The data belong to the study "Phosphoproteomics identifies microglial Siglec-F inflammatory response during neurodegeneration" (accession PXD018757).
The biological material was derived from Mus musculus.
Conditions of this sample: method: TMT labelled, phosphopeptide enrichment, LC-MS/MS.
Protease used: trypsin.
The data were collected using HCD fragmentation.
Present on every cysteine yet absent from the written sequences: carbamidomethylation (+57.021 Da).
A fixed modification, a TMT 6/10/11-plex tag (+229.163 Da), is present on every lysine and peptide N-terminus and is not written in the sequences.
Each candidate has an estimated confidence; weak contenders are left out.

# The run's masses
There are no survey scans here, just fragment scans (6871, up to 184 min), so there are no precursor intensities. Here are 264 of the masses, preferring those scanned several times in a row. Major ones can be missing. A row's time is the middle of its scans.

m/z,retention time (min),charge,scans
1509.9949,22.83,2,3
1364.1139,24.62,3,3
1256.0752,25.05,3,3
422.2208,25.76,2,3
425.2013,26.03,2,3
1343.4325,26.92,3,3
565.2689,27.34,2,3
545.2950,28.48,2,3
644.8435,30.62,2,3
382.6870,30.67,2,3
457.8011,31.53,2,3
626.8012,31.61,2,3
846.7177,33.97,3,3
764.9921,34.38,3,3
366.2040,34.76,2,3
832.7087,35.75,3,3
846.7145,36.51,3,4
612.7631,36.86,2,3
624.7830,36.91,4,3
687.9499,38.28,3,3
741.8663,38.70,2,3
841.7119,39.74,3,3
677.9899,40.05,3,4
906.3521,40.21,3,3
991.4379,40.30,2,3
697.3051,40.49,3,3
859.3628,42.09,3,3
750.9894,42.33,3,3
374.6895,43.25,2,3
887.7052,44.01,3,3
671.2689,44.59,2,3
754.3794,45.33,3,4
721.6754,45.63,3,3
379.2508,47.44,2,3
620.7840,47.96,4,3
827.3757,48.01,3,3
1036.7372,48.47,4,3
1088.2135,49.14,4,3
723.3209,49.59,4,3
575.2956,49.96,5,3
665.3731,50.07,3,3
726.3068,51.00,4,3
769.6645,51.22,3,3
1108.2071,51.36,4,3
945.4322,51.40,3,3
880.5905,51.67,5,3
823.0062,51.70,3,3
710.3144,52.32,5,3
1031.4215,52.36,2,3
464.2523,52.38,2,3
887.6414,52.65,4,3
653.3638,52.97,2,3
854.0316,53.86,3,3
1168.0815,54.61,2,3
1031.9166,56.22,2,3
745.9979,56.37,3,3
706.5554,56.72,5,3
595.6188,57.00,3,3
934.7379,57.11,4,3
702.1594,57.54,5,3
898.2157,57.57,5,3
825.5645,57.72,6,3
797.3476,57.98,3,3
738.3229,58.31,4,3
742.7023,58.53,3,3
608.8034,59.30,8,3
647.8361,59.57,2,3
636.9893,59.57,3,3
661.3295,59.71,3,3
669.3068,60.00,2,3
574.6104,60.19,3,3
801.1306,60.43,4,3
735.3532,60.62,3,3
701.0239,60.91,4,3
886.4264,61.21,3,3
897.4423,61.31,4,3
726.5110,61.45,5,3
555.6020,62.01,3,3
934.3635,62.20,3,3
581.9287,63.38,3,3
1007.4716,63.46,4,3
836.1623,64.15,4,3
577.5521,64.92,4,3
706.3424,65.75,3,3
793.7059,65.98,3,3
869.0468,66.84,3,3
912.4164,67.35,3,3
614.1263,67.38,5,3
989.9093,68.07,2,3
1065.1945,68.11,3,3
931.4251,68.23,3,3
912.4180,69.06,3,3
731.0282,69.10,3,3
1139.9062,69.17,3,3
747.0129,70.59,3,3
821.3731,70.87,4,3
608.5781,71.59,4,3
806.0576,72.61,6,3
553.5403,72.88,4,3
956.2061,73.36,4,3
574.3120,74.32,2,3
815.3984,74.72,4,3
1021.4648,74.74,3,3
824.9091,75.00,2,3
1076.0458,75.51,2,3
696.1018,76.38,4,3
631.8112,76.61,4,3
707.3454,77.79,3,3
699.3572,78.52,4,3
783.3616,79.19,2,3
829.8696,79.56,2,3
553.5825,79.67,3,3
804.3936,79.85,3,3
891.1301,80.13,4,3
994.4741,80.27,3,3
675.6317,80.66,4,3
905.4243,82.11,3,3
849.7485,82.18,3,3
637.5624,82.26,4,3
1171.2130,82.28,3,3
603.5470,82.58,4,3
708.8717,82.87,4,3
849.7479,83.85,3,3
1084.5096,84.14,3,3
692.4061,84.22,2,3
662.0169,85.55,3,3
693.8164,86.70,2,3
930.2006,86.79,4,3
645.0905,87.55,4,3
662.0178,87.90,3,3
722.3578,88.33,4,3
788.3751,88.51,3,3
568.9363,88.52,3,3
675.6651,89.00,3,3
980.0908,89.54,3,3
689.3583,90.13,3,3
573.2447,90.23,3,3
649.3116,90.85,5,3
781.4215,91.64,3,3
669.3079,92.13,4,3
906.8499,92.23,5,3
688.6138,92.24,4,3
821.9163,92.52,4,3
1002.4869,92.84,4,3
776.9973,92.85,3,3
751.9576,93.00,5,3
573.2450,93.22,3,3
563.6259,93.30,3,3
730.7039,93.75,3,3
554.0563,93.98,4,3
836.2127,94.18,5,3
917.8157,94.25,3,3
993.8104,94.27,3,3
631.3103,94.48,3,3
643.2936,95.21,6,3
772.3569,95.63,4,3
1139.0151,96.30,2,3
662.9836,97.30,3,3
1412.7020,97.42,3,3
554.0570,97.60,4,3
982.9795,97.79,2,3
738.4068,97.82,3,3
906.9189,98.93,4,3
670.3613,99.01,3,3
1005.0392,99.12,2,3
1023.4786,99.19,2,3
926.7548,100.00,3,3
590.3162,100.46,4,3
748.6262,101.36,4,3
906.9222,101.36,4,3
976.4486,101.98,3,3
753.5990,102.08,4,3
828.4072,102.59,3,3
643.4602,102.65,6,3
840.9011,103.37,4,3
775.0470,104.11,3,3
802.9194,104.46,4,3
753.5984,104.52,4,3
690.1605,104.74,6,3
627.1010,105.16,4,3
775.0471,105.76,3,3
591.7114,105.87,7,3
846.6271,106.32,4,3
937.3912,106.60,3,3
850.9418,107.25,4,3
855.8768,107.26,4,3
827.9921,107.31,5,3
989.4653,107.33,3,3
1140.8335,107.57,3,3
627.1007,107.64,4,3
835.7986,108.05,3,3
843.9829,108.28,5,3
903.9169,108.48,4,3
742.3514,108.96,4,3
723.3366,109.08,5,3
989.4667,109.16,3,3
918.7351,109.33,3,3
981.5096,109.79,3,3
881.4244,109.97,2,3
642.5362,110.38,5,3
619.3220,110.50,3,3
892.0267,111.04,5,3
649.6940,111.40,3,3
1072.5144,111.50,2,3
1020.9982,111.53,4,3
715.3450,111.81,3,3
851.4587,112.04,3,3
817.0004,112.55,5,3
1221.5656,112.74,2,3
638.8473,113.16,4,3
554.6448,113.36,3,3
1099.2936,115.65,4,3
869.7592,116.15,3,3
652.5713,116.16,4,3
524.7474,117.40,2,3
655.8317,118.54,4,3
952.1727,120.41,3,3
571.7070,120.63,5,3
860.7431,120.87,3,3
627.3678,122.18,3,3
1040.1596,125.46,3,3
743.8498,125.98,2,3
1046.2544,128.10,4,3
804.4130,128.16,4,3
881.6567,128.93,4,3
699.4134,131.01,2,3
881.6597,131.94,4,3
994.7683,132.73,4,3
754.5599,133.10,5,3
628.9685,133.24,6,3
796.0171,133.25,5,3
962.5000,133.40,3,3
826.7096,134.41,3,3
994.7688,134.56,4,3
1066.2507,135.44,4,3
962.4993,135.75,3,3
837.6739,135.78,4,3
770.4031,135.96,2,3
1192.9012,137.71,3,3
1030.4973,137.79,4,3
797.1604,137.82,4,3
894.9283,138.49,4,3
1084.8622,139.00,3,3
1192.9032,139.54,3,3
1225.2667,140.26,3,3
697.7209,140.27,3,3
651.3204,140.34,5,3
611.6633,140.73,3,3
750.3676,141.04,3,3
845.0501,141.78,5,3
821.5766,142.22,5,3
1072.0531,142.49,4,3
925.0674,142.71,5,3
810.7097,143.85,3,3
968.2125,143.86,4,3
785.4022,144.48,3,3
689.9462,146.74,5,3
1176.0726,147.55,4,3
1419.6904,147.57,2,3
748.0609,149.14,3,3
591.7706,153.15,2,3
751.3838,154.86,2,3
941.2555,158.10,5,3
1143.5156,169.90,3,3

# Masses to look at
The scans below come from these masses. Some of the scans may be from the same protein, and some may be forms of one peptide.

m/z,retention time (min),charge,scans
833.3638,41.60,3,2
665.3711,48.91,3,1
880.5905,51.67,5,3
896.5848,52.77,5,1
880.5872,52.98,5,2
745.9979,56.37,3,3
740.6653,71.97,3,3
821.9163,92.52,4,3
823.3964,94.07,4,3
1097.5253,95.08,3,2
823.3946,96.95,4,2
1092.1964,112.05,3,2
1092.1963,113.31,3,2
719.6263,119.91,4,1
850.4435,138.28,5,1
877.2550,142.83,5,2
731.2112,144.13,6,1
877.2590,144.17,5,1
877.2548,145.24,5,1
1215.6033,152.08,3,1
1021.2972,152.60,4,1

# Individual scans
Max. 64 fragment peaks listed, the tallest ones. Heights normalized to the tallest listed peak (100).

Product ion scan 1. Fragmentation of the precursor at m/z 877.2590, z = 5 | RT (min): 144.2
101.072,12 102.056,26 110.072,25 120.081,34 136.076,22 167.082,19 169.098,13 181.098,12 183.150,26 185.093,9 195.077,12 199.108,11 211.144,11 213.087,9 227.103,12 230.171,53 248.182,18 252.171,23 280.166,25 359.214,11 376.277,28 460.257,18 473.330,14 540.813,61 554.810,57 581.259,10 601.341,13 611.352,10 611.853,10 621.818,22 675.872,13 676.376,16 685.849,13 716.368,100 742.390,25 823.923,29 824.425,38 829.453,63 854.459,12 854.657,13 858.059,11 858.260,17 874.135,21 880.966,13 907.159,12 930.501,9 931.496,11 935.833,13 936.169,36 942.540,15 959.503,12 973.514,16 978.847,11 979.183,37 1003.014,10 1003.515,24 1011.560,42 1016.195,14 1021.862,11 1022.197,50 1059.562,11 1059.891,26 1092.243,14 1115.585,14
Fragment ions: 716.368 is b4, 829.453 is b5, 230.171 is intact tag, 1011.560 is b7-H3PO4, 824.425 is y11++ 13C, 979.183 is y21+++ 13C, 936.169 is y20+++ 13C, 823.923 is y11++, 376.277 is y1, 1059.891 is y23+++ 13C, 102.056 is Imm-E, 742.390 is y10++, 110.072 is Imm-H, 1003.515 is y15++ 13C, 136.076 is Imm-Y, 621.818 is y8++, 460.257 is y5++, 942.540 is b6, 601.341 is b3, 935.833 is y20+++, 685.849 is y9++, 959.503 is y14++, 101.072 is Imm-Q, 978.847 is y21+++, 1021.862 is y22+++, 1059.562 is y23+++, 359.214 is b1, 1003.014 is y15++
Rank 1: ELEDLLS[Phospho]PLEESVKEQSGTIYLQHADEEREK
ID confidence: 0.98

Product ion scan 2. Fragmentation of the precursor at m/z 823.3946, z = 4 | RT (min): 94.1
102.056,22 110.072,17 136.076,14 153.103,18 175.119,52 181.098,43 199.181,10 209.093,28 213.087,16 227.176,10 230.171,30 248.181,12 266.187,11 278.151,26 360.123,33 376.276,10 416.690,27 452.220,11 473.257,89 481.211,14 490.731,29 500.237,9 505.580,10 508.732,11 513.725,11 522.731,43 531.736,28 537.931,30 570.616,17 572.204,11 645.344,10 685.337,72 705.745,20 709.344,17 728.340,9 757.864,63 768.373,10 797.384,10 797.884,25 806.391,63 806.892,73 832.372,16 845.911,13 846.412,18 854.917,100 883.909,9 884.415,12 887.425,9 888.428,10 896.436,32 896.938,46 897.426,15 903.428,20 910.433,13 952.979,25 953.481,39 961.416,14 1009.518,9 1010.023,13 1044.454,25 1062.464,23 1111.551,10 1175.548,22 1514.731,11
Fragment ions: 854.917 is y17++, 473.257 is b3, 806.892 is y16++ 13C, 685.337 is b5, 806.391 is y16++, 757.864 is y15++, 175.119 is y1, 896.938 is y18-H3PO4++ 13C, 953.481 is y19-H3PO4++ 13C, 360.123 is internal PDM[Oxidation], 896.436 is y18-H3PO4++, 537.931 is y16+++, 230.171 is intact tag, 952.979 is y19-H3PO4++, 797.884 is y16-NH3++, 1044.454 is b8-H2O, 1062.464 is b8, 1175.548 is b9, 102.056 is Imm-E, 903.428 is y8, 846.412 is y17-NH3++, 709.344 is y14++, 832.372 is b6, 213.087 is internal PD, 961.416 is b7, 1010.023 is y20-H3PO4++ 13C, 845.911 is y17-H2O++, 452.220 is y8++, 1514.731 is y15, 797.384 is y16-H2O++, 199.181 is internal LI-CO, 768.373 is b6-CH4SO, 1111.551 is b9-CH4SO, 227.176 is internal LI, 505.580 is y15+++, 645.344 is y6, 1009.518 is y20-H3PO4++
Rank 1: GGEPDM[Oxidation]ETLILT[Phospho]PPPGTAGLDEEGEAGRR
ID confidence: 0.99

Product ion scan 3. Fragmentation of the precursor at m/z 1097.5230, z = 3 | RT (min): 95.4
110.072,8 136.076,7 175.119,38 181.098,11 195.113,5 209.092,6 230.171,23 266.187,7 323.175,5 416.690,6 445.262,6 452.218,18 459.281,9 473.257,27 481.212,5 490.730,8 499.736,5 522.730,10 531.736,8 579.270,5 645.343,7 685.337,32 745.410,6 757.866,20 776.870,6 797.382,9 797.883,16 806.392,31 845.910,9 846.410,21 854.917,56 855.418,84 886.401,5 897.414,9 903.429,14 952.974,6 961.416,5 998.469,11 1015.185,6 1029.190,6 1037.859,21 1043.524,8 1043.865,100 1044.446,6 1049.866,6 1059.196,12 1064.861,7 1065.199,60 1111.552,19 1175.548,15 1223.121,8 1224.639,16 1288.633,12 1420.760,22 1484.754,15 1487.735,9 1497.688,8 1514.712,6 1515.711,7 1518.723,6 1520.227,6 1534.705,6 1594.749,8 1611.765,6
Same neutral mass as scan 2, at another charge. Recurring here: that scan's y1, y6, y8, y8++, y15, y15++, y16++ and y17++.
Fragment ions: 855.418 is y17++ 13C, 854.917 is y17++, 175.119 is y1, 685.337 is b5, 806.392 is y16++, 473.257 is b3, 230.171 is intact tag, 846.410 is y17-NH3++, 757.866 is y15++, 1111.552 is b9-CH4SO, 452.218 is y8++, 797.883 is y16-NH3++, 1224.639 is b10-CH4SO, 1175.548 is b9, 1484.754 is b12-H3PO4, 903.429 is y8, 1288.633 is b10, 998.469 is b8-CH4SO, 897.414 is b7-CH4SO, 459.281 is y4, 845.910 is y17-H2O++, 797.382 is y16-H2O++, 1497.688 is y15-NH3, 1594.749 is y16-NH3, 645.343 is y6, 1064.861 is precursor-H3PO4+++, 1515.711 is y15 13C, 1611.765 is y16, 445.262 is a3, 1514.712 is y15, 952.974 is y19-H3PO4++, 1518.723 is b12-CH4SO, 1044.446 is b8-H2O, 961.416 is b7, 195.113 is internal PP, 323.175 is y6++, 886.401 is y8-NH3
Rank 1: GGEPDM[Oxidation]ETLILT[Phospho]PPPGTAGLDEEGEAGRR
ID confidence: 0.90

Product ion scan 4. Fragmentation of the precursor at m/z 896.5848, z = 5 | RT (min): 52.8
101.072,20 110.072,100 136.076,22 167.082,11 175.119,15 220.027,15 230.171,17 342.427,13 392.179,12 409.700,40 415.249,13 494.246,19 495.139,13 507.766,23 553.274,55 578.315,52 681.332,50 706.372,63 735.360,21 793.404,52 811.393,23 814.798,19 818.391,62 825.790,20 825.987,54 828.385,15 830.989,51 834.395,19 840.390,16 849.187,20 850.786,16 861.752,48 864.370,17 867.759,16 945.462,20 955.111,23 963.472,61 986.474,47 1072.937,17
Fragment ions: 110.072 is Imm-H, 706.372 is b4, 818.391 is y7, 963.472 is b7-H3PO4, 553.274 is y5, 578.315 is b3, 793.404 is b5, 681.332 is y6, 986.474 is y9, 409.700 is y7++, 136.076 is Imm-Y, 101.072 is Imm-Q, 230.171 is intact tag, 175.119 is y1, 415.249 is b2
Rank 1: QGYQSTS[Phospho]PALS[Phospho]PT[Phospho]HQNSHYRPSPPHTS[Phospho]PAHQGASYR
ID confidence: 0.40
Other candidates: QGYQSTS[Phospho]PALS[Phospho]PT[Phospho]HQNSHYRPS[Phospho]PPHTSPAHQGASYR (prob. 0.10); QGYQST[Phospho]SPALS[Phospho]PT[Phospho]HQNSHYRPSPPHTS[Phospho]PAHQGASYR (prob. 0.10); QGYQSTS[Phospho]PALS[Phospho]PT[Phospho]HQNS[Phospho]HYRPSPPHTSPAHQGASYR (prob. 0.05); another sequence or form (prob. 0.35)
These differ only in where the modification sits.

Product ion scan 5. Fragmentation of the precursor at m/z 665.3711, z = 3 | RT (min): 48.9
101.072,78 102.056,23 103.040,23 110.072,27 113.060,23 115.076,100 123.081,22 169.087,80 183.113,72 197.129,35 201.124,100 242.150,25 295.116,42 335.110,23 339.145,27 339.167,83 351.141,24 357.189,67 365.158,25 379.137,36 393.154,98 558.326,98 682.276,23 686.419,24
Fragment ions: no ion series assigned
Rank 1: unknown

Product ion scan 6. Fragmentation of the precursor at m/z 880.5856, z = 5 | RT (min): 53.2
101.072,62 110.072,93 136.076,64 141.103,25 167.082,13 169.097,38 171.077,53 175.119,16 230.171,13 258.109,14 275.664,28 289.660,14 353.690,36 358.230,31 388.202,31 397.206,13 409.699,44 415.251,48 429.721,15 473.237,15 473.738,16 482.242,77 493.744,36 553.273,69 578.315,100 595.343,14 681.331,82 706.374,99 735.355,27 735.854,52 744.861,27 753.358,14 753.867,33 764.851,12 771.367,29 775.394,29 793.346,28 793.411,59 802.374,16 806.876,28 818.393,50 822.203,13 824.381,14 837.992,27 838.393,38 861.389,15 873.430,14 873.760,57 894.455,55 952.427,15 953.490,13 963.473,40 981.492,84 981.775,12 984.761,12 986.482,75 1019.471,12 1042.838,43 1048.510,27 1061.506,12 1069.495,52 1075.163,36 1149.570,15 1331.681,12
Fragment ions: 578.315 is b3, 706.374 is b4, 110.072 is Imm-H, 981.492 is b7, 681.331 is y6, 986.482 is y9, 553.273 is y5, 136.076 is Imm-Y, 101.072 is Imm-Q, 793.411 is b5, 894.455 is b6, 818.393 is y7, 415.251 is b2, 409.699 is y7++, 963.473 is b7-H2O, 169.097 is internal PA, 493.744 is y9++, 358.230 is b1, 775.394 is b5-H2O, 793.346 is y14++, 141.103 is internal PA-CO, 175.119 is y1, 1149.570 is b9, 230.171 is intact tag, 953.490 is a7, 1331.681 is b11-H3PO4, 1061.506 is b8-NH3
Rank 1: QGYQSTSPALS[Phospho]PT[Phospho]HQNSHYRPSPPHTS[Phospho]PAHQGASYR
ID confidence: 0.35
Other candidates: QGYQSTSPALS[Phospho]PTHQNSHYRPSPPHT[Phospho]S[Phospho]PAHQGASYR (prob. 0.20); QGYQSTSPALS[Phospho]PTHQNSHYRPS[Phospho]PPHT[Phospho]SPAHQGASYR (prob. 0.10); QGYQSTSPALS[Phospho]PT[Phospho]HQNSHYRPS[Phospho]PPHTSPAHQGASYR (prob. 0.10); another sequence or form (prob. 0.25)
These differ only in where the modification sits.

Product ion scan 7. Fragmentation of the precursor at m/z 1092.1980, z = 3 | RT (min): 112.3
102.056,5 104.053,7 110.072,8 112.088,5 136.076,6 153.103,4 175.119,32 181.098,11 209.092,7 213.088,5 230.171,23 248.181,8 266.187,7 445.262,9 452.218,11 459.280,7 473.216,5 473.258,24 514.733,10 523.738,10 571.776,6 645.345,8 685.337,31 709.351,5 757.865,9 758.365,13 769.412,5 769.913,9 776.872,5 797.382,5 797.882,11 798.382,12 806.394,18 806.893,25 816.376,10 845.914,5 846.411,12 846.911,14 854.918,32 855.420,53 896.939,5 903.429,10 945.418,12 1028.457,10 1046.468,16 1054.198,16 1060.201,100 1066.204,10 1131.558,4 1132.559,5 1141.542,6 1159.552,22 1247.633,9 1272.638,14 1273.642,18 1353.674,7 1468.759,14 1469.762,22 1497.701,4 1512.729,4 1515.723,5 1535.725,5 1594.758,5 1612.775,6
Against scan 3, this peptide measures about 15.97 Da lighter. The peaks in common include that scan's y1, y4, y6, y8, y8++, y15++, y16++ and y17++. Moved by the same mass: that scan's b9 to 1159.552, b10 to 1272.638.
Fragment ions: 855.420 is y17++ 13C, 854.918 is y17++, 175.119 is y1, 685.337 is b5, 806.893 is y16++ 13C, 473.258 is b3, 230.171 is intact tag, 1469.762 is b12-H3PO4 13C, 1159.552 is b9, 1273.642 is b10 13C, 806.394 is y16++, 1046.468 is b8, 1468.759 is b12-H3PO4, 846.911 is y17-NH3++ 13C, 1272.638 is b10, 758.365 is y15++ 13C, 798.382 is y16-NH3++ 13C, 945.418 is b7, 846.411 is y17-NH3++, 797.882 is y16-NH3++, 452.218 is y8++, 1028.457 is b8-H2O, 816.376 is b6, 903.429 is y8, 445.262 is a3, 757.865 is y15++, 645.345 is y6, 459.280 is y4, 104.053 is Imm-M, 1141.542 is b9-H2O, 213.088 is internal PD, 1132.559 is a9 13C, 797.382 is y16-H2O++, 1594.758 is y16-NH3, 102.056 is Imm-E, 845.914 is y17-H2O++, 112.088 is Imm-R-NH3, 1497.701 is y15-NH3, 1131.558 is a9
Rank 1: GGEPDMETLILT[Phospho]PPPGTAGLDEEGEAGRR
ID confidence: 0.99

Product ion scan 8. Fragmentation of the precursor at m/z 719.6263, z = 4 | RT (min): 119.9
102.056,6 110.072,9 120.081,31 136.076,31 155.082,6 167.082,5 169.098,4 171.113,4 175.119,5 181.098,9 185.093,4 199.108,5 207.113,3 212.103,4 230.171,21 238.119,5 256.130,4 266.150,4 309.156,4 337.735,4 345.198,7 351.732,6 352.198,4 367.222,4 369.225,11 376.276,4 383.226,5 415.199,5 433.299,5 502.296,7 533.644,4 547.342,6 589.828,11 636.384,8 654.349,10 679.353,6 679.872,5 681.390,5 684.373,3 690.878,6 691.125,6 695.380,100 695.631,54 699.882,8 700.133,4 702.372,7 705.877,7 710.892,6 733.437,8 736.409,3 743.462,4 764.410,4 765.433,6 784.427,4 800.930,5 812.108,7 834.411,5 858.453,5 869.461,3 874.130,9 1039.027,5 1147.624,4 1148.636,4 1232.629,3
Fragment ions: no ion series assigned
Rank 1: none found

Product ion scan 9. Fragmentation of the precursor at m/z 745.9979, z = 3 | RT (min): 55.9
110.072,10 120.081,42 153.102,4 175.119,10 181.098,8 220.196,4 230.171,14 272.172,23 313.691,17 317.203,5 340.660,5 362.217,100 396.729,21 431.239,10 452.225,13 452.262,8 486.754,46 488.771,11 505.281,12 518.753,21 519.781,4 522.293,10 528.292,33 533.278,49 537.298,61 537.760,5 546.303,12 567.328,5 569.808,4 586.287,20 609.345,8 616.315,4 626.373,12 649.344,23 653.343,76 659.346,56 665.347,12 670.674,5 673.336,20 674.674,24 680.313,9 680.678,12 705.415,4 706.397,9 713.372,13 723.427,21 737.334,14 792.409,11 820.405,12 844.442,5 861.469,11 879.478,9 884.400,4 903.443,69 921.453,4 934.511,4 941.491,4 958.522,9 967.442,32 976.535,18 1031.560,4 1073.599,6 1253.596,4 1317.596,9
Fragment ions: 362.217 is y6++, 537.298 is y10-H3PO4++, 533.278 is b3, 120.081 is Imm-F, 967.442 is b7-H3PO4, 272.172 is y2, 723.427 is y6, 396.729 is y7-H3PO4++, 586.287 is y10++, 673.336 is b5-CH4SO, 976.535 is y9-H3PO4, 313.691 is y5++, 737.334 is b5, 230.171 is intact tag, 626.373 is y5, 505.281 is a3, 820.405 is b6-CH4SO, 488.771 is y9-H3PO4++, 175.119 is y1, 680.313 is b4, 706.397 is y6-NH3, 879.478 is y8-H3PO4, 609.345 is y5-NH3, 452.262 is internal PPTR, 317.203 is b1, 537.760 is y9++, 616.315 is b4-CH4SO, 884.400 is b6, 705.415 is y6-H2O
Rank 1: STDM[Oxidation]GFT[Phospho]PPSS[Phospho]PPTRPR
ID confidence: 0.98

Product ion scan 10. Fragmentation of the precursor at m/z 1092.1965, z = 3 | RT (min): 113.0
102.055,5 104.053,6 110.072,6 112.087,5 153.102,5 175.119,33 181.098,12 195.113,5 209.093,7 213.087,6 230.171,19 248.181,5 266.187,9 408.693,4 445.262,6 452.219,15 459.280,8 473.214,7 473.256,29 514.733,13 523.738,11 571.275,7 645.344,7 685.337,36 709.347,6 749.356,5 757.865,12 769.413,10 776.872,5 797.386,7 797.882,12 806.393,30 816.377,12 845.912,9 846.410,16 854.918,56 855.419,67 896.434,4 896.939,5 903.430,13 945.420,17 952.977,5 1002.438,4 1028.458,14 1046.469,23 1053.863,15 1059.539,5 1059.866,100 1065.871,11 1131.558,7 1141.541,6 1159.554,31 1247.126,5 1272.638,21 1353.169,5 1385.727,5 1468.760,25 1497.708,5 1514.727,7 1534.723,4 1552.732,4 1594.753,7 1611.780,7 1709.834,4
Same precursor as scan 7. Shared peaks include that scan's y1, y4, y6, y8, y8++, y15++, y16++ and y17++.
Fragment ions: 855.419 is y17++ 13C, 854.918 is y17++, 685.337 is b5, 175.119 is y1, 1159.554 is b9, 806.393 is y16++, 473.256 is b3, 1468.760 is b12-H3PO4, 1046.469 is b8, 1272.638 is b10, 230.171 is intact tag, 945.420 is b7, 846.410 is y17-NH3++, 452.219 is y8++, 1028.458 is b8-H2O, 903.430 is y8, 757.865 is y15++, 797.882 is y16-NH3++, 816.377 is b6, 845.912 is y17-H2O++, 459.280 is y4, 645.344 is y6, 797.386 is y16-H2O++, 1594.753 is y16-NH3, 1131.558 is a9, 1611.780 is y16, 1514.727 is y15, 1141.541 is b9-H2O, 445.262 is a3, 213.087 is internal PD, 104.053 is Imm-M, 896.939 is y18-H3PO4++ 13C, 952.977 is y19-H3PO4++, 1385.727 is b11, 1497.708 is y15-NH3, 749.356 is y15-NH3++, 195.113 is internal PP, 102.055 is Imm-E, 112.087 is Imm-R-NH3, 1059.539 is precursor-H3PO4+++, 896.434 is y18-H3PO4++
Rank 1: GGEPDMETLILT[Phospho]PPPGTAGLDEEGEAGRR
ID confidence: 0.99

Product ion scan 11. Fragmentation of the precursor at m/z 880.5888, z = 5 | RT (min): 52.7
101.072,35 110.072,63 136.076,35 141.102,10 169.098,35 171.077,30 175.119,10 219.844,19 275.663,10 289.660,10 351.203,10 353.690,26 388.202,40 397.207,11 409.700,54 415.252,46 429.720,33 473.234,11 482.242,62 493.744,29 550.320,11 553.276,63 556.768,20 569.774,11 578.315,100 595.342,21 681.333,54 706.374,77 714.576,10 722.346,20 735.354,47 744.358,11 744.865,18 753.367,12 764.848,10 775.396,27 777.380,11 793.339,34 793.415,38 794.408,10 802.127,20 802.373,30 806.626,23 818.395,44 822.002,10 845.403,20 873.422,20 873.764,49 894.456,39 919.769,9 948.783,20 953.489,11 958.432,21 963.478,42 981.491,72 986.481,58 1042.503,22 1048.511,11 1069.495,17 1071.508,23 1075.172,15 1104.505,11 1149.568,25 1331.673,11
Fragment ions: 578.315 is b3, 706.374 is b4, 981.491 is b7, 110.072 is Imm-H, 553.276 is y5, 986.481 is y9, 409.700 is y7++, 681.333 is y6, 415.252 is b2, 818.395 is y7, 963.478 is b7-H2O, 894.456 is b6, 793.415 is b5, 101.072 is Imm-Q, 136.076 is Imm-Y, 169.098 is internal PA, 493.744 is y9++, 775.396 is b5-H2O, 1149.568 is b9, 744.865 is y14-H3PO4++ 13C, 744.358 is y14-H3PO4++, 1331.673 is b11-H3PO4, 550.320 is a3, 1104.505 is y19-H2O++, 953.489 is a7, 175.119 is y1, 141.102 is internal PA-CO
Rank 1: QGYQSTSPALS[Phospho]PTHQNS[Phospho]HYRPSPPHTS[Phospho]PAHQGASYR
ID confidence: 0.20
Other candidates: QGYQSTSPALS[Phospho]PT[Phospho]HQNSHYRPSPPHTS[Phospho]PAHQGASYR (prob. 0.15); QGYQSTSPALS[Phospho]PT[Phospho]HQNS[Phospho]HYRPSPPHTSPAHQGASYR (prob. 0.10); QGYQSTSPALS[Phospho]PTHQNS[Phospho]HYRPS[Phospho]PPHTSPAHQGASYR (prob. 0.10); another sequence or form (prob. 0.45)
These differ only in where the modification sits.

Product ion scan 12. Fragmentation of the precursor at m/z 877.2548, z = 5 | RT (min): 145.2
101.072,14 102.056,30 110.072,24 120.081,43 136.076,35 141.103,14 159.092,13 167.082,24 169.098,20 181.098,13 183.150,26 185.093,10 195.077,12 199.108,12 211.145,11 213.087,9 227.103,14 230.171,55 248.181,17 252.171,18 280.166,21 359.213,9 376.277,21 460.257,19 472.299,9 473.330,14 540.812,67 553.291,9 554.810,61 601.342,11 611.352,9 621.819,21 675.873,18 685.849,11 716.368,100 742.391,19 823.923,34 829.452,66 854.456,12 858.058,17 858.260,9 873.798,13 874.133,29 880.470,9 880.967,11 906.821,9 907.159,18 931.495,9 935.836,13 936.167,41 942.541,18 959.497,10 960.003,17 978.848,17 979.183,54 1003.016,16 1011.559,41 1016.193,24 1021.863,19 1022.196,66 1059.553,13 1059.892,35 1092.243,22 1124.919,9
The same precursor as scan 1. The peaks in common include scan 1's y10++, y11++, y14++, y15++, y20+++, y21+++, y22+++ and y23+++.
Fragment ions: 716.368 is b4, 1022.196 is y22+++ 13C, 829.452 is b5, 230.171 is intact tag, 979.183 is y21+++ 13C, 1011.559 is b7-H3PO4, 936.167 is y20+++ 13C, 1059.892 is y23+++ 13C, 136.076 is Imm-Y, 823.923 is y11++, 102.056 is Imm-E, 874.133 is y18+++ 13C, 110.072 is Imm-H, 621.819 is y8++, 376.277 is y1, 742.391 is y10++, 460.257 is y5++, 1021.863 is y22+++, 942.541 is b6, 907.159 is y19+++ 13C, 978.848 is y21+++, 960.003 is y14++ 13C, 1003.016 is y15++, 101.072 is Imm-Q, 1059.553 is y23+++, 873.798 is y18+++, 935.836 is y20+++, 601.342 is b3, 880.967 is y12++ 13C, 685.849 is y9++, 959.497 is y14++, 472.299 is b2, 359.213 is b1, 880.470 is y12++, 906.821 is y19+++, 553.291 is y7++
Rank 1: ELEDLLS[Phospho]PLEESVKEQSGTIYLQHADEEREK
ID confidence: 0.99

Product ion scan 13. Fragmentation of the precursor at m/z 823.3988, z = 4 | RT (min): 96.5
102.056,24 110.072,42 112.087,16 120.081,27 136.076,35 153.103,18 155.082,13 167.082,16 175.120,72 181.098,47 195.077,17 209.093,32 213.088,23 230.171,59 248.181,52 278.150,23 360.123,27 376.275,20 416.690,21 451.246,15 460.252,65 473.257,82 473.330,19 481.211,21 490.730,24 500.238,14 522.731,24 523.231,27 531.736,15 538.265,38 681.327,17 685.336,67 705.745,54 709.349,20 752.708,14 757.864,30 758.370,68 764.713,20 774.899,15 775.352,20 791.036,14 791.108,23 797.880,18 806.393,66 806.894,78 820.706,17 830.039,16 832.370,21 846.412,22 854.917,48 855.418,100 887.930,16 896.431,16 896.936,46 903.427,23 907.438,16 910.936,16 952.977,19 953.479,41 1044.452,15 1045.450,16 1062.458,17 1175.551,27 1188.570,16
The same precursor as scan 2, but 2 min later. Shared peaks include that scan's b6, b8, b9, y1, y8, y15++, y16++ and y17++.
Fragment ions: 473.257 is b3, 806.894 is y16++ 13C, 175.120 is y1, 685.336 is b5, 806.393 is y16++, 230.171 is intact tag, 854.917 is y17++, 953.479 is y19-H3PO4++ 13C, 757.864 is y15++, 1175.551 is b9, 360.123 is internal PDM[Oxidation], 102.056 is Imm-E, 903.427 is y8, 846.412 is y17-NH3++, 832.370 is b6, 952.977 is y19-H3PO4++, 797.880 is y16-NH3++, 1062.458 is b8, 112.087 is Imm-R-NH3, 1188.570 is y11, 1045.450 is b8-H2O 13C, 896.431 is y18-H3PO4++, 1044.452 is b8-H2O
Rank 1: GGEPDM[Oxidation]ETLILT[Phospho]PPPGTAGLDEEGEAGRR
ID confidence: 0.99

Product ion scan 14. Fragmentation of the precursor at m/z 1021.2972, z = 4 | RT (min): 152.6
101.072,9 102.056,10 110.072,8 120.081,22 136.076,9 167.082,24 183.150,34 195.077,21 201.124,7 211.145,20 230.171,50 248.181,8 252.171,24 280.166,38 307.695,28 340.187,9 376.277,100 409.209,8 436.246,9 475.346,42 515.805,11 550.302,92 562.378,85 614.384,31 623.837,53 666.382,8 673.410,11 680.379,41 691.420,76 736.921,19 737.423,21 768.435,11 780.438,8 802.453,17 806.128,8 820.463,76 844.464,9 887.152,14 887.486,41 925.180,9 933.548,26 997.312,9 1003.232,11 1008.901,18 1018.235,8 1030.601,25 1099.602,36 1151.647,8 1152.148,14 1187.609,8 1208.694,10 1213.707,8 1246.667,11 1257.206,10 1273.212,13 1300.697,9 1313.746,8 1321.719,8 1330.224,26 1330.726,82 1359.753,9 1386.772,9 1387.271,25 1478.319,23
Fragment ions: 376.277 is y1, 550.302 is b7++, 562.378 is y3, 691.420 is y4, 820.463 is y5, 623.837 is b8++, 230.171 is intact tag, 475.346 is y2, 887.486 is b18+++ 13C, 680.379 is b9++, 1099.602 is b7, 183.150 is internal PL-CO, 614.384 is b3, 307.695 is b3++, 933.548 is y6, 1330.224 is b18++, 1387.271 is b19++ 13C, 1030.601 is y7, 120.081 is Imm-F, 737.423 is b10++ 13C, 211.145 is internal PL, 736.921 is b10++, 802.453 is y5-H2O, 1152.148 is b15++ 13C, 887.152 is b18+++, 515.805 is y7++, 1246.667 is b8, 673.410 is y4-H2O, 102.056 is Imm-E, 436.246 is b5++, 340.187 is internal PLE, 1386.772 is b19++, 844.464 is b12++, 101.072 is Imm-Q, 1359.753 is b9, 1321.719 is b18-NH3++, 780.438 is b11++, 1151.647 is b15++, 201.124 is internal LS
Rank 1: RLDQELDFILSQQKELEDLLS[Phospho]PLEESVK
ID confidence: 0.90

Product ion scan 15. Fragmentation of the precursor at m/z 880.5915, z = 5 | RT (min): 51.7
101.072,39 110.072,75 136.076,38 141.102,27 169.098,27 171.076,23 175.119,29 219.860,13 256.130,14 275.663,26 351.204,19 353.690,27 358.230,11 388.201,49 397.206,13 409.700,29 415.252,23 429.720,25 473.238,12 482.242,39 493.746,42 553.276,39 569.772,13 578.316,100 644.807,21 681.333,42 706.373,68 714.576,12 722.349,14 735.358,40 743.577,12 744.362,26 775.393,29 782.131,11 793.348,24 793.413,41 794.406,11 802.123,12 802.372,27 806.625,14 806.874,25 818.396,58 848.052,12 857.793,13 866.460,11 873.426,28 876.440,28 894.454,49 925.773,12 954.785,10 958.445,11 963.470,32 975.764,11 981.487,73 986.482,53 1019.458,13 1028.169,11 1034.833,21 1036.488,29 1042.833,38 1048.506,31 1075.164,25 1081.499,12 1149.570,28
Fragment ions: 578.316 is b3, 110.072 is Imm-H, 981.487 is b7, 706.373 is b4, 818.396 is y7, 986.482 is y9, 894.454 is b6, 493.746 is y9++, 681.333 is y6, 793.413 is b5, 553.276 is y5, 101.072 is Imm-Q, 136.076 is Imm-Y, 963.470 is b7-H2O, 175.119 is y1, 409.700 is y7++, 775.393 is b5-H2O, 1149.570 is b9, 876.440 is b6-H2O, 169.098 is internal PA, 141.102 is internal PA-CO, 744.362 is y14-H3PO4++, 793.348 is y14++, 415.252 is b2, 256.130 is internal SPA, 358.230 is b1, 866.460 is a6
Rank 1: QGYQSTSPALS[Phospho]PT[Phospho]HQNSHYRPSPPHTS[Phospho]PAHQGASYR
ID confidence: 0.40
Other candidates: QGYQSTSPALS[Phospho]PTHQNSHYRPS[Phospho]PPHT[Phospho]SPAHQGASYR (prob. 0.25); QGYQSTSPALSPT[Phospho]HQNSHYRPS[Phospho]PPHT[Phospho]SPAHQGASYR (prob. 0.05); another sequence or form (prob. 0.30)
These differ only in where the modification sits.

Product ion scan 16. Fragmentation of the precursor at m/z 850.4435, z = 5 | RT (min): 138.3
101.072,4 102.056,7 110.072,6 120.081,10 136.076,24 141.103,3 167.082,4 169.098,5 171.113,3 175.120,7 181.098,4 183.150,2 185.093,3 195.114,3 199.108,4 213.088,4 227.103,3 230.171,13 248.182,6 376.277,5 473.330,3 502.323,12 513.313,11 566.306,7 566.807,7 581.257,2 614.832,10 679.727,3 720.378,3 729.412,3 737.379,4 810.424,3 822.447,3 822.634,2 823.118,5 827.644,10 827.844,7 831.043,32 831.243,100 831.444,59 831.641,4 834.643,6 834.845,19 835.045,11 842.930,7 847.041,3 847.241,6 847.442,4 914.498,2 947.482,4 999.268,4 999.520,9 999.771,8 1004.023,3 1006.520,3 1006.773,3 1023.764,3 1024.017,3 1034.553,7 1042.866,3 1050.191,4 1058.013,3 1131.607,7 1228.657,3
Fragment ions: no ion series assigned
Rank 1: unknown

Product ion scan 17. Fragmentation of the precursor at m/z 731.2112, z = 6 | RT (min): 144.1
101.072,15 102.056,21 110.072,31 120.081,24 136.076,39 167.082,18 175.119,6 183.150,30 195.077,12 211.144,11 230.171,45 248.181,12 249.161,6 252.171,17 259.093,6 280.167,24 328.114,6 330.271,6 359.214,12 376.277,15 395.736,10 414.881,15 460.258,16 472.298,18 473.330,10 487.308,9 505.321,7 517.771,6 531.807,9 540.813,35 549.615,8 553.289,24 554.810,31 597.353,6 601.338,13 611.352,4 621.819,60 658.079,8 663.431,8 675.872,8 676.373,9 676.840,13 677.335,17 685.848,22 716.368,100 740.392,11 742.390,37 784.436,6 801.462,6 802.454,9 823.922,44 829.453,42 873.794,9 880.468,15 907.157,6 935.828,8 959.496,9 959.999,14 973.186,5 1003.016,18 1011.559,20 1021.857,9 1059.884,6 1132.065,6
The same neutral mass as scan 12, at another charge. Recurring here: scan 12's y10++, y11++, y12++, y14++, y15++, y18+++, y20+++ and y22+++.
Fragment ions: 716.368 is b4, 621.819 is y8++, 230.171 is intact tag, 823.922 is y11++, 829.453 is b5, 136.076 is Imm-Y, 742.390 is y10++, 110.072 is Imm-H, 183.150 is internal PL-CO, 553.289 is y7++, 685.848 is y9++, 102.056 is Imm-E, 1011.559 is b7-H3PO4, 472.298 is b2, 1003.016 is y15++, 677.335 is y9-NH3++, 460.258 is y5++, 101.072 is Imm-Q, 414.881 is y8+++, 376.277 is y1, 880.468 is y12++, 959.999 is y14++ 13C, 601.338 is b3, 676.840 is y9-H2O++, 359.214 is b1, 211.144 is internal PL, 395.736 is y4++, 487.308 is y2-H2O, 1021.857 is y22+++, 873.794 is y18+++, 959.496 is y14++, 549.615 is y11+++, 935.828 is y20+++, 505.321 is y2, 259.093 is internal EE, 517.771 is y6++, 801.462 is a5
Rank 1: ELEDLLS[Phospho]PLEESVKEQSGTIYLQHADEEREK
ID confidence: 0.99

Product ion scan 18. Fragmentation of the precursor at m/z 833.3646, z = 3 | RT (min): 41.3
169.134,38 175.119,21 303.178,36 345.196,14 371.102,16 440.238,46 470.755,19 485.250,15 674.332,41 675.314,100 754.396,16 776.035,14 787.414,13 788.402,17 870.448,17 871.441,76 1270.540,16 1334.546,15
Fragment ions: no ion series assigned
Rank 1: not identified

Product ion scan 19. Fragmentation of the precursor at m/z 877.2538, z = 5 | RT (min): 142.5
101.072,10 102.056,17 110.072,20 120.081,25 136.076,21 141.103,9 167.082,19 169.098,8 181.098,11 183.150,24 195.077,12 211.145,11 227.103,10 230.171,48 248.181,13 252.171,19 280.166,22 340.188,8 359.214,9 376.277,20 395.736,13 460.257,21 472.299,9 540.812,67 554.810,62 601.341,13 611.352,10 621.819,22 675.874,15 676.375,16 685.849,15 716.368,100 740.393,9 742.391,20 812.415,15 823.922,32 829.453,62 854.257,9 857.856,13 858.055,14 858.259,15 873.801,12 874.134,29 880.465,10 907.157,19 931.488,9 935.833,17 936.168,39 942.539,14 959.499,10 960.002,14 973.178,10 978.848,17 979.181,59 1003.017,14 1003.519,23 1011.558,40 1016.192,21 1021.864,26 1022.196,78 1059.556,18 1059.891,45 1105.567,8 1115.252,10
The same precursor as scan 12, but 3 min earlier. Shared peaks include that scan's y12++, y14++, y15++, y18+++, y20+++, y21+++, y22+++ and y23+++.
Fragment ions: 716.368 is b4, 1022.196 is y22+++ 13C, 829.453 is b5, 230.171 is intact tag, 1059.891 is y23+++ 13C, 1011.558 is b7-H3PO4, 936.168 is y20+++ 13C, 823.922 is y11++, 874.134 is y18+++ 13C, 1021.864 is y22+++, 1003.519 is y15++ 13C, 621.819 is y8++, 136.076 is Imm-Y, 460.257 is y5++, 742.391 is y10++, 110.072 is Imm-H, 376.277 is y1, 1059.556 is y23+++, 935.833 is y20+++, 102.056 is Imm-E, 978.848 is y21+++, 685.849 is y9++, 960.002 is y14++ 13C, 942.539 is b6, 1003.017 is y15++, 601.341 is b3, 395.736 is y4++, 873.801 is y18+++, 959.499 is y14++, 101.072 is Imm-Q, 880.465 is y12++, 359.214 is b1, 472.299 is b2, 1105.567 is y7, 340.188 is internal PLE
Rank 1: ELEDLLS[Phospho]PLEESVKEQSGTIYLQHADEEREK
ID confidence: 0.99

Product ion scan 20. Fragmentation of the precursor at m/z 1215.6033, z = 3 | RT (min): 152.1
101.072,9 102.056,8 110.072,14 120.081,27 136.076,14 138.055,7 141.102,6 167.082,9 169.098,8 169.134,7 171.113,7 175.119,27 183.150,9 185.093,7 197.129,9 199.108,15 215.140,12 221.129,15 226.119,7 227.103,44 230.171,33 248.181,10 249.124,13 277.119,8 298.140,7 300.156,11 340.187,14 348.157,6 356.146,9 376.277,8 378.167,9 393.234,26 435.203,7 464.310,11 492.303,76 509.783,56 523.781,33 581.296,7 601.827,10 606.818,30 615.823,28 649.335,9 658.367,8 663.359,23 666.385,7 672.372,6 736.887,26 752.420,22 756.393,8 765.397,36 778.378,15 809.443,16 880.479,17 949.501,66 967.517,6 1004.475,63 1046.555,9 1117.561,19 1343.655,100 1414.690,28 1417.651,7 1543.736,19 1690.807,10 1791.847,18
Fragment ions: 1343.655 is y11, 492.303 is b2, 949.501 is b7-H3PO4, 1004.475 is y8, 227.103 is internal PE, 230.171 is intact tag, 1414.690 is y12, 175.119 is y1, 120.081 is Imm-F, 393.234 is b1, 752.420 is b4, 1117.561 is y9, 1543.736 is y13, 1791.847 is y15, 880.479 is b6, 809.443 is b5, 221.129 is internal TF-CO, 199.108 is internal PE-CO, 778.378 is y6, 136.076 is Imm-Y, 340.187 is internal PEL, 249.124 is internal TF, 215.140 is internal IT, 464.310 is a2, 300.156 is internal LEG, 1690.807 is y14, 197.129 is internal VP, 649.335 is y5, 356.146 is internal PEE, 167.082 is internal PS-H2O, 378.167 is internal TFE, 1046.555 is b8-H3PO4, 102.056 is Imm-E, 277.119 is internal FE, 169.098 is internal AP, 298.140 is internal EAP, 581.296 is internal PPSLEG, 435.203 is y3, 169.134 is internal VP-CO, 185.093 is internal PS, 171.113 is internal GL, 141.102 is internal AP-CO, 348.157 is internal FEA
Rank 1: YVPYGAS[Phospho]PPSLEGLITFEAPELPEETLMER
ID confidence: 0.95
Other candidates: YVPYGASPPS[Phospho]LEGLITFEAPELPEETLMER (prob. 0.05)
These differ only in where the modification sits.

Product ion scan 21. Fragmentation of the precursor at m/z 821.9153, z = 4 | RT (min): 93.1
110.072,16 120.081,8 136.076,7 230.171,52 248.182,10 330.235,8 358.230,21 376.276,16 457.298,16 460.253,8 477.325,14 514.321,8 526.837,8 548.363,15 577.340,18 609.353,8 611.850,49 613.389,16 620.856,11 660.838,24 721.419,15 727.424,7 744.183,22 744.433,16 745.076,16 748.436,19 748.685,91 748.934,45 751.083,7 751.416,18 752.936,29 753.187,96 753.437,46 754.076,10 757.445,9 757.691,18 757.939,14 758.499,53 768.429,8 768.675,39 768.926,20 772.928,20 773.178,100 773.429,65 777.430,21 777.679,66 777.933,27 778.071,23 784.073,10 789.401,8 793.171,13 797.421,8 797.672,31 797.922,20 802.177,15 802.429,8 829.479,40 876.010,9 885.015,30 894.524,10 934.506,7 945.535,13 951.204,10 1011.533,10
Fragment ions: 758.499 is y5, 230.171 is intact tag, 829.479 is b6-H3PO4, 885.015 is y13-H3PO4++, 660.838 is b10-H3PO4++, 358.230 is b1, 577.340 is b9-H3PO4++, 376.276 is y1, 613.389 is b4, 457.298 is b2, 548.363 is y3, 477.325 is y2, 120.081 is Imm-F, 797.421 is precursor-H3PO4++++, 330.235 is a1, 514.321 is b3
Rank 1: QVGVFS[Phospho]PARS[Phospho]PGTEEAKS[Phospho]PLATK
ID confidence: 0.85
Other candidates: QVGVFS[Phospho]PARS[Phospho]PGT[Phospho]EEAKSPLATK (prob. 0.10)
These differ only in where the modification sits.

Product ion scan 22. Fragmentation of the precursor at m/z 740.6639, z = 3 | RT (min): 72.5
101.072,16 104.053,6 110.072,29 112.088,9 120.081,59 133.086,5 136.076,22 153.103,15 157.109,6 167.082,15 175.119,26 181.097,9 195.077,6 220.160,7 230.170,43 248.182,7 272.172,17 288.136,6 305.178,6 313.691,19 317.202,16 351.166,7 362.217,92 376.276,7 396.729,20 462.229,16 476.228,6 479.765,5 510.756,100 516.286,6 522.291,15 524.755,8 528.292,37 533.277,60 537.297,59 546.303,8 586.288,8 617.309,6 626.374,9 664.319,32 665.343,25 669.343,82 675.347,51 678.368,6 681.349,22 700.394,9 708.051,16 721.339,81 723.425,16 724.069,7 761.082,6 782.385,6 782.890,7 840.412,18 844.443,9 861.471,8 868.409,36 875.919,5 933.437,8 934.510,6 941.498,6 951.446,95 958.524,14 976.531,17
Relative to scan 9, the neutral mass is about 16.00 Da lighter. The peaks in common include scan 9's b3, y1, y2, y5, y5++, y6, y6++ and y10++. Moved by the same mass: that scan's b4 to 664.319, b5 to 721.339, b6 to 868.409.
Fragment ions: 951.446 is b7-H3PO4, 362.217 is y6++, 721.339 is b5, 533.277 is b3, 120.081 is Imm-F, 537.297 is y10-H3PO4++, 230.170 is intact tag, 868.409 is b6, 664.319 is b4, 175.119 is y1, 396.729 is y7-H3PO4++, 313.691 is y5++, 840.412 is a6, 272.172 is y2, 976.531 is y9-H3PO4, 317.202 is b1, 723.425 is y6, 112.088 is Imm-R-NH3, 626.374 is y5, 586.288 is y10++, 157.109 is y1-H2O, 104.053 is Imm-M, 305.178 is y5-NH3++
Rank 1: STDMGFT[Phospho]PPSS[Phospho]PPTRPR
ID confidence: 0.95

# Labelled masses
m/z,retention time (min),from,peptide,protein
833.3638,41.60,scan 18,unknown,-
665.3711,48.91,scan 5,unknown,-
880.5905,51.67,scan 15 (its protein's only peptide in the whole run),QGYQSTSPALS[Phospho]PT[Phospho]HQNSHYRPSPPHTS[Phospho]PAHQGASYR (only a guess),"Tanc2, if the peptide is right (rests on one peptide)"
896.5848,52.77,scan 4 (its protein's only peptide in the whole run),QGYQSTS[Phospho]PALS[Phospho]PT[Phospho]HQNSHYRPSPPHTS[Phospho]PAHQGASYR (only a guess),"Tanc2, if the peptide is right (rests on one peptide)"
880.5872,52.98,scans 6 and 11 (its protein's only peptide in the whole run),QGYQSTSPALS[Phospho]PT[Phospho]HQNSHYRPSPPHTS[Phospho]PAHQGASYR (only a guess),"Tanc2, if the peptide is right (rests on one peptide)"
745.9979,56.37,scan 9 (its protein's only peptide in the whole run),STDM[Oxidation]GFT[Phospho]PPSS[Phospho]PPTRPR,Kif21b (rests on one peptide)
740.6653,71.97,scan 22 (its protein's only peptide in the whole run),STDMGFT[Phospho]PPSS[Phospho]PPTRPR,Kif21b (rests on one peptide)
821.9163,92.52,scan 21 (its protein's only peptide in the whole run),QVGVFS[Phospho]PARS[Phospho]PGTEEAKS[Phospho]PLATK (site uncertain),Mical3 (rests on one peptide)
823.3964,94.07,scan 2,GGEPDM[Oxidation]ETLILT[Phospho]PPPGTAGLDEEGEAGRR,Ajm1
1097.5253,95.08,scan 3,GGEPDM[Oxidation]ETLILT[Phospho]PPPGTAGLDEEGEAGRR,Ajm1
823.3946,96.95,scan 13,GGEPDM[Oxidation]ETLILT[Phospho]PPPGTAGLDEEGEAGRR,Ajm1
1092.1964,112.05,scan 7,GGEPDMETLILT[Phospho]PPPGTAGLDEEGEAGRR,Ajm1
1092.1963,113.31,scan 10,GGEPDMETLILT[Phospho]PPPGTAGLDEEGEAGRR,Ajm1
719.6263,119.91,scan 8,unknown,-
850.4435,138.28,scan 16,unknown,-
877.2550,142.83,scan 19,ELEDLLS[Phospho]PLEESVKEQSGTIYLQHADEEREK,Nup62
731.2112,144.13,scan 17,ELEDLLS[Phospho]PLEESVKEQSGTIYLQHADEEREK,Nup62
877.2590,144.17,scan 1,ELEDLLS[Phospho]PLEESVKEQSGTIYLQHADEEREK,Nup62
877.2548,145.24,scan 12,ELEDLLS[Phospho]PLEESVKEQSGTIYLQHADEEREK,Nup62
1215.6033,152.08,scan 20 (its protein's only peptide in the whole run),YVPYGAS[Phospho]PPSLEGLITFEAPELPEETLMER (site uncertain),Ulk2 (rests on one peptide)
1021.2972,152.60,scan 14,RLDQELDFILSQQKELEDLLS[Phospho]PLEESVK,Nup62

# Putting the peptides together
- Scans 1, 12, 14, 17 and 19: 2 peptides of Nuclear pore glycoprotein p62 (Nup62, Q63850). These scans cover residues 392-436 of its 526 residues.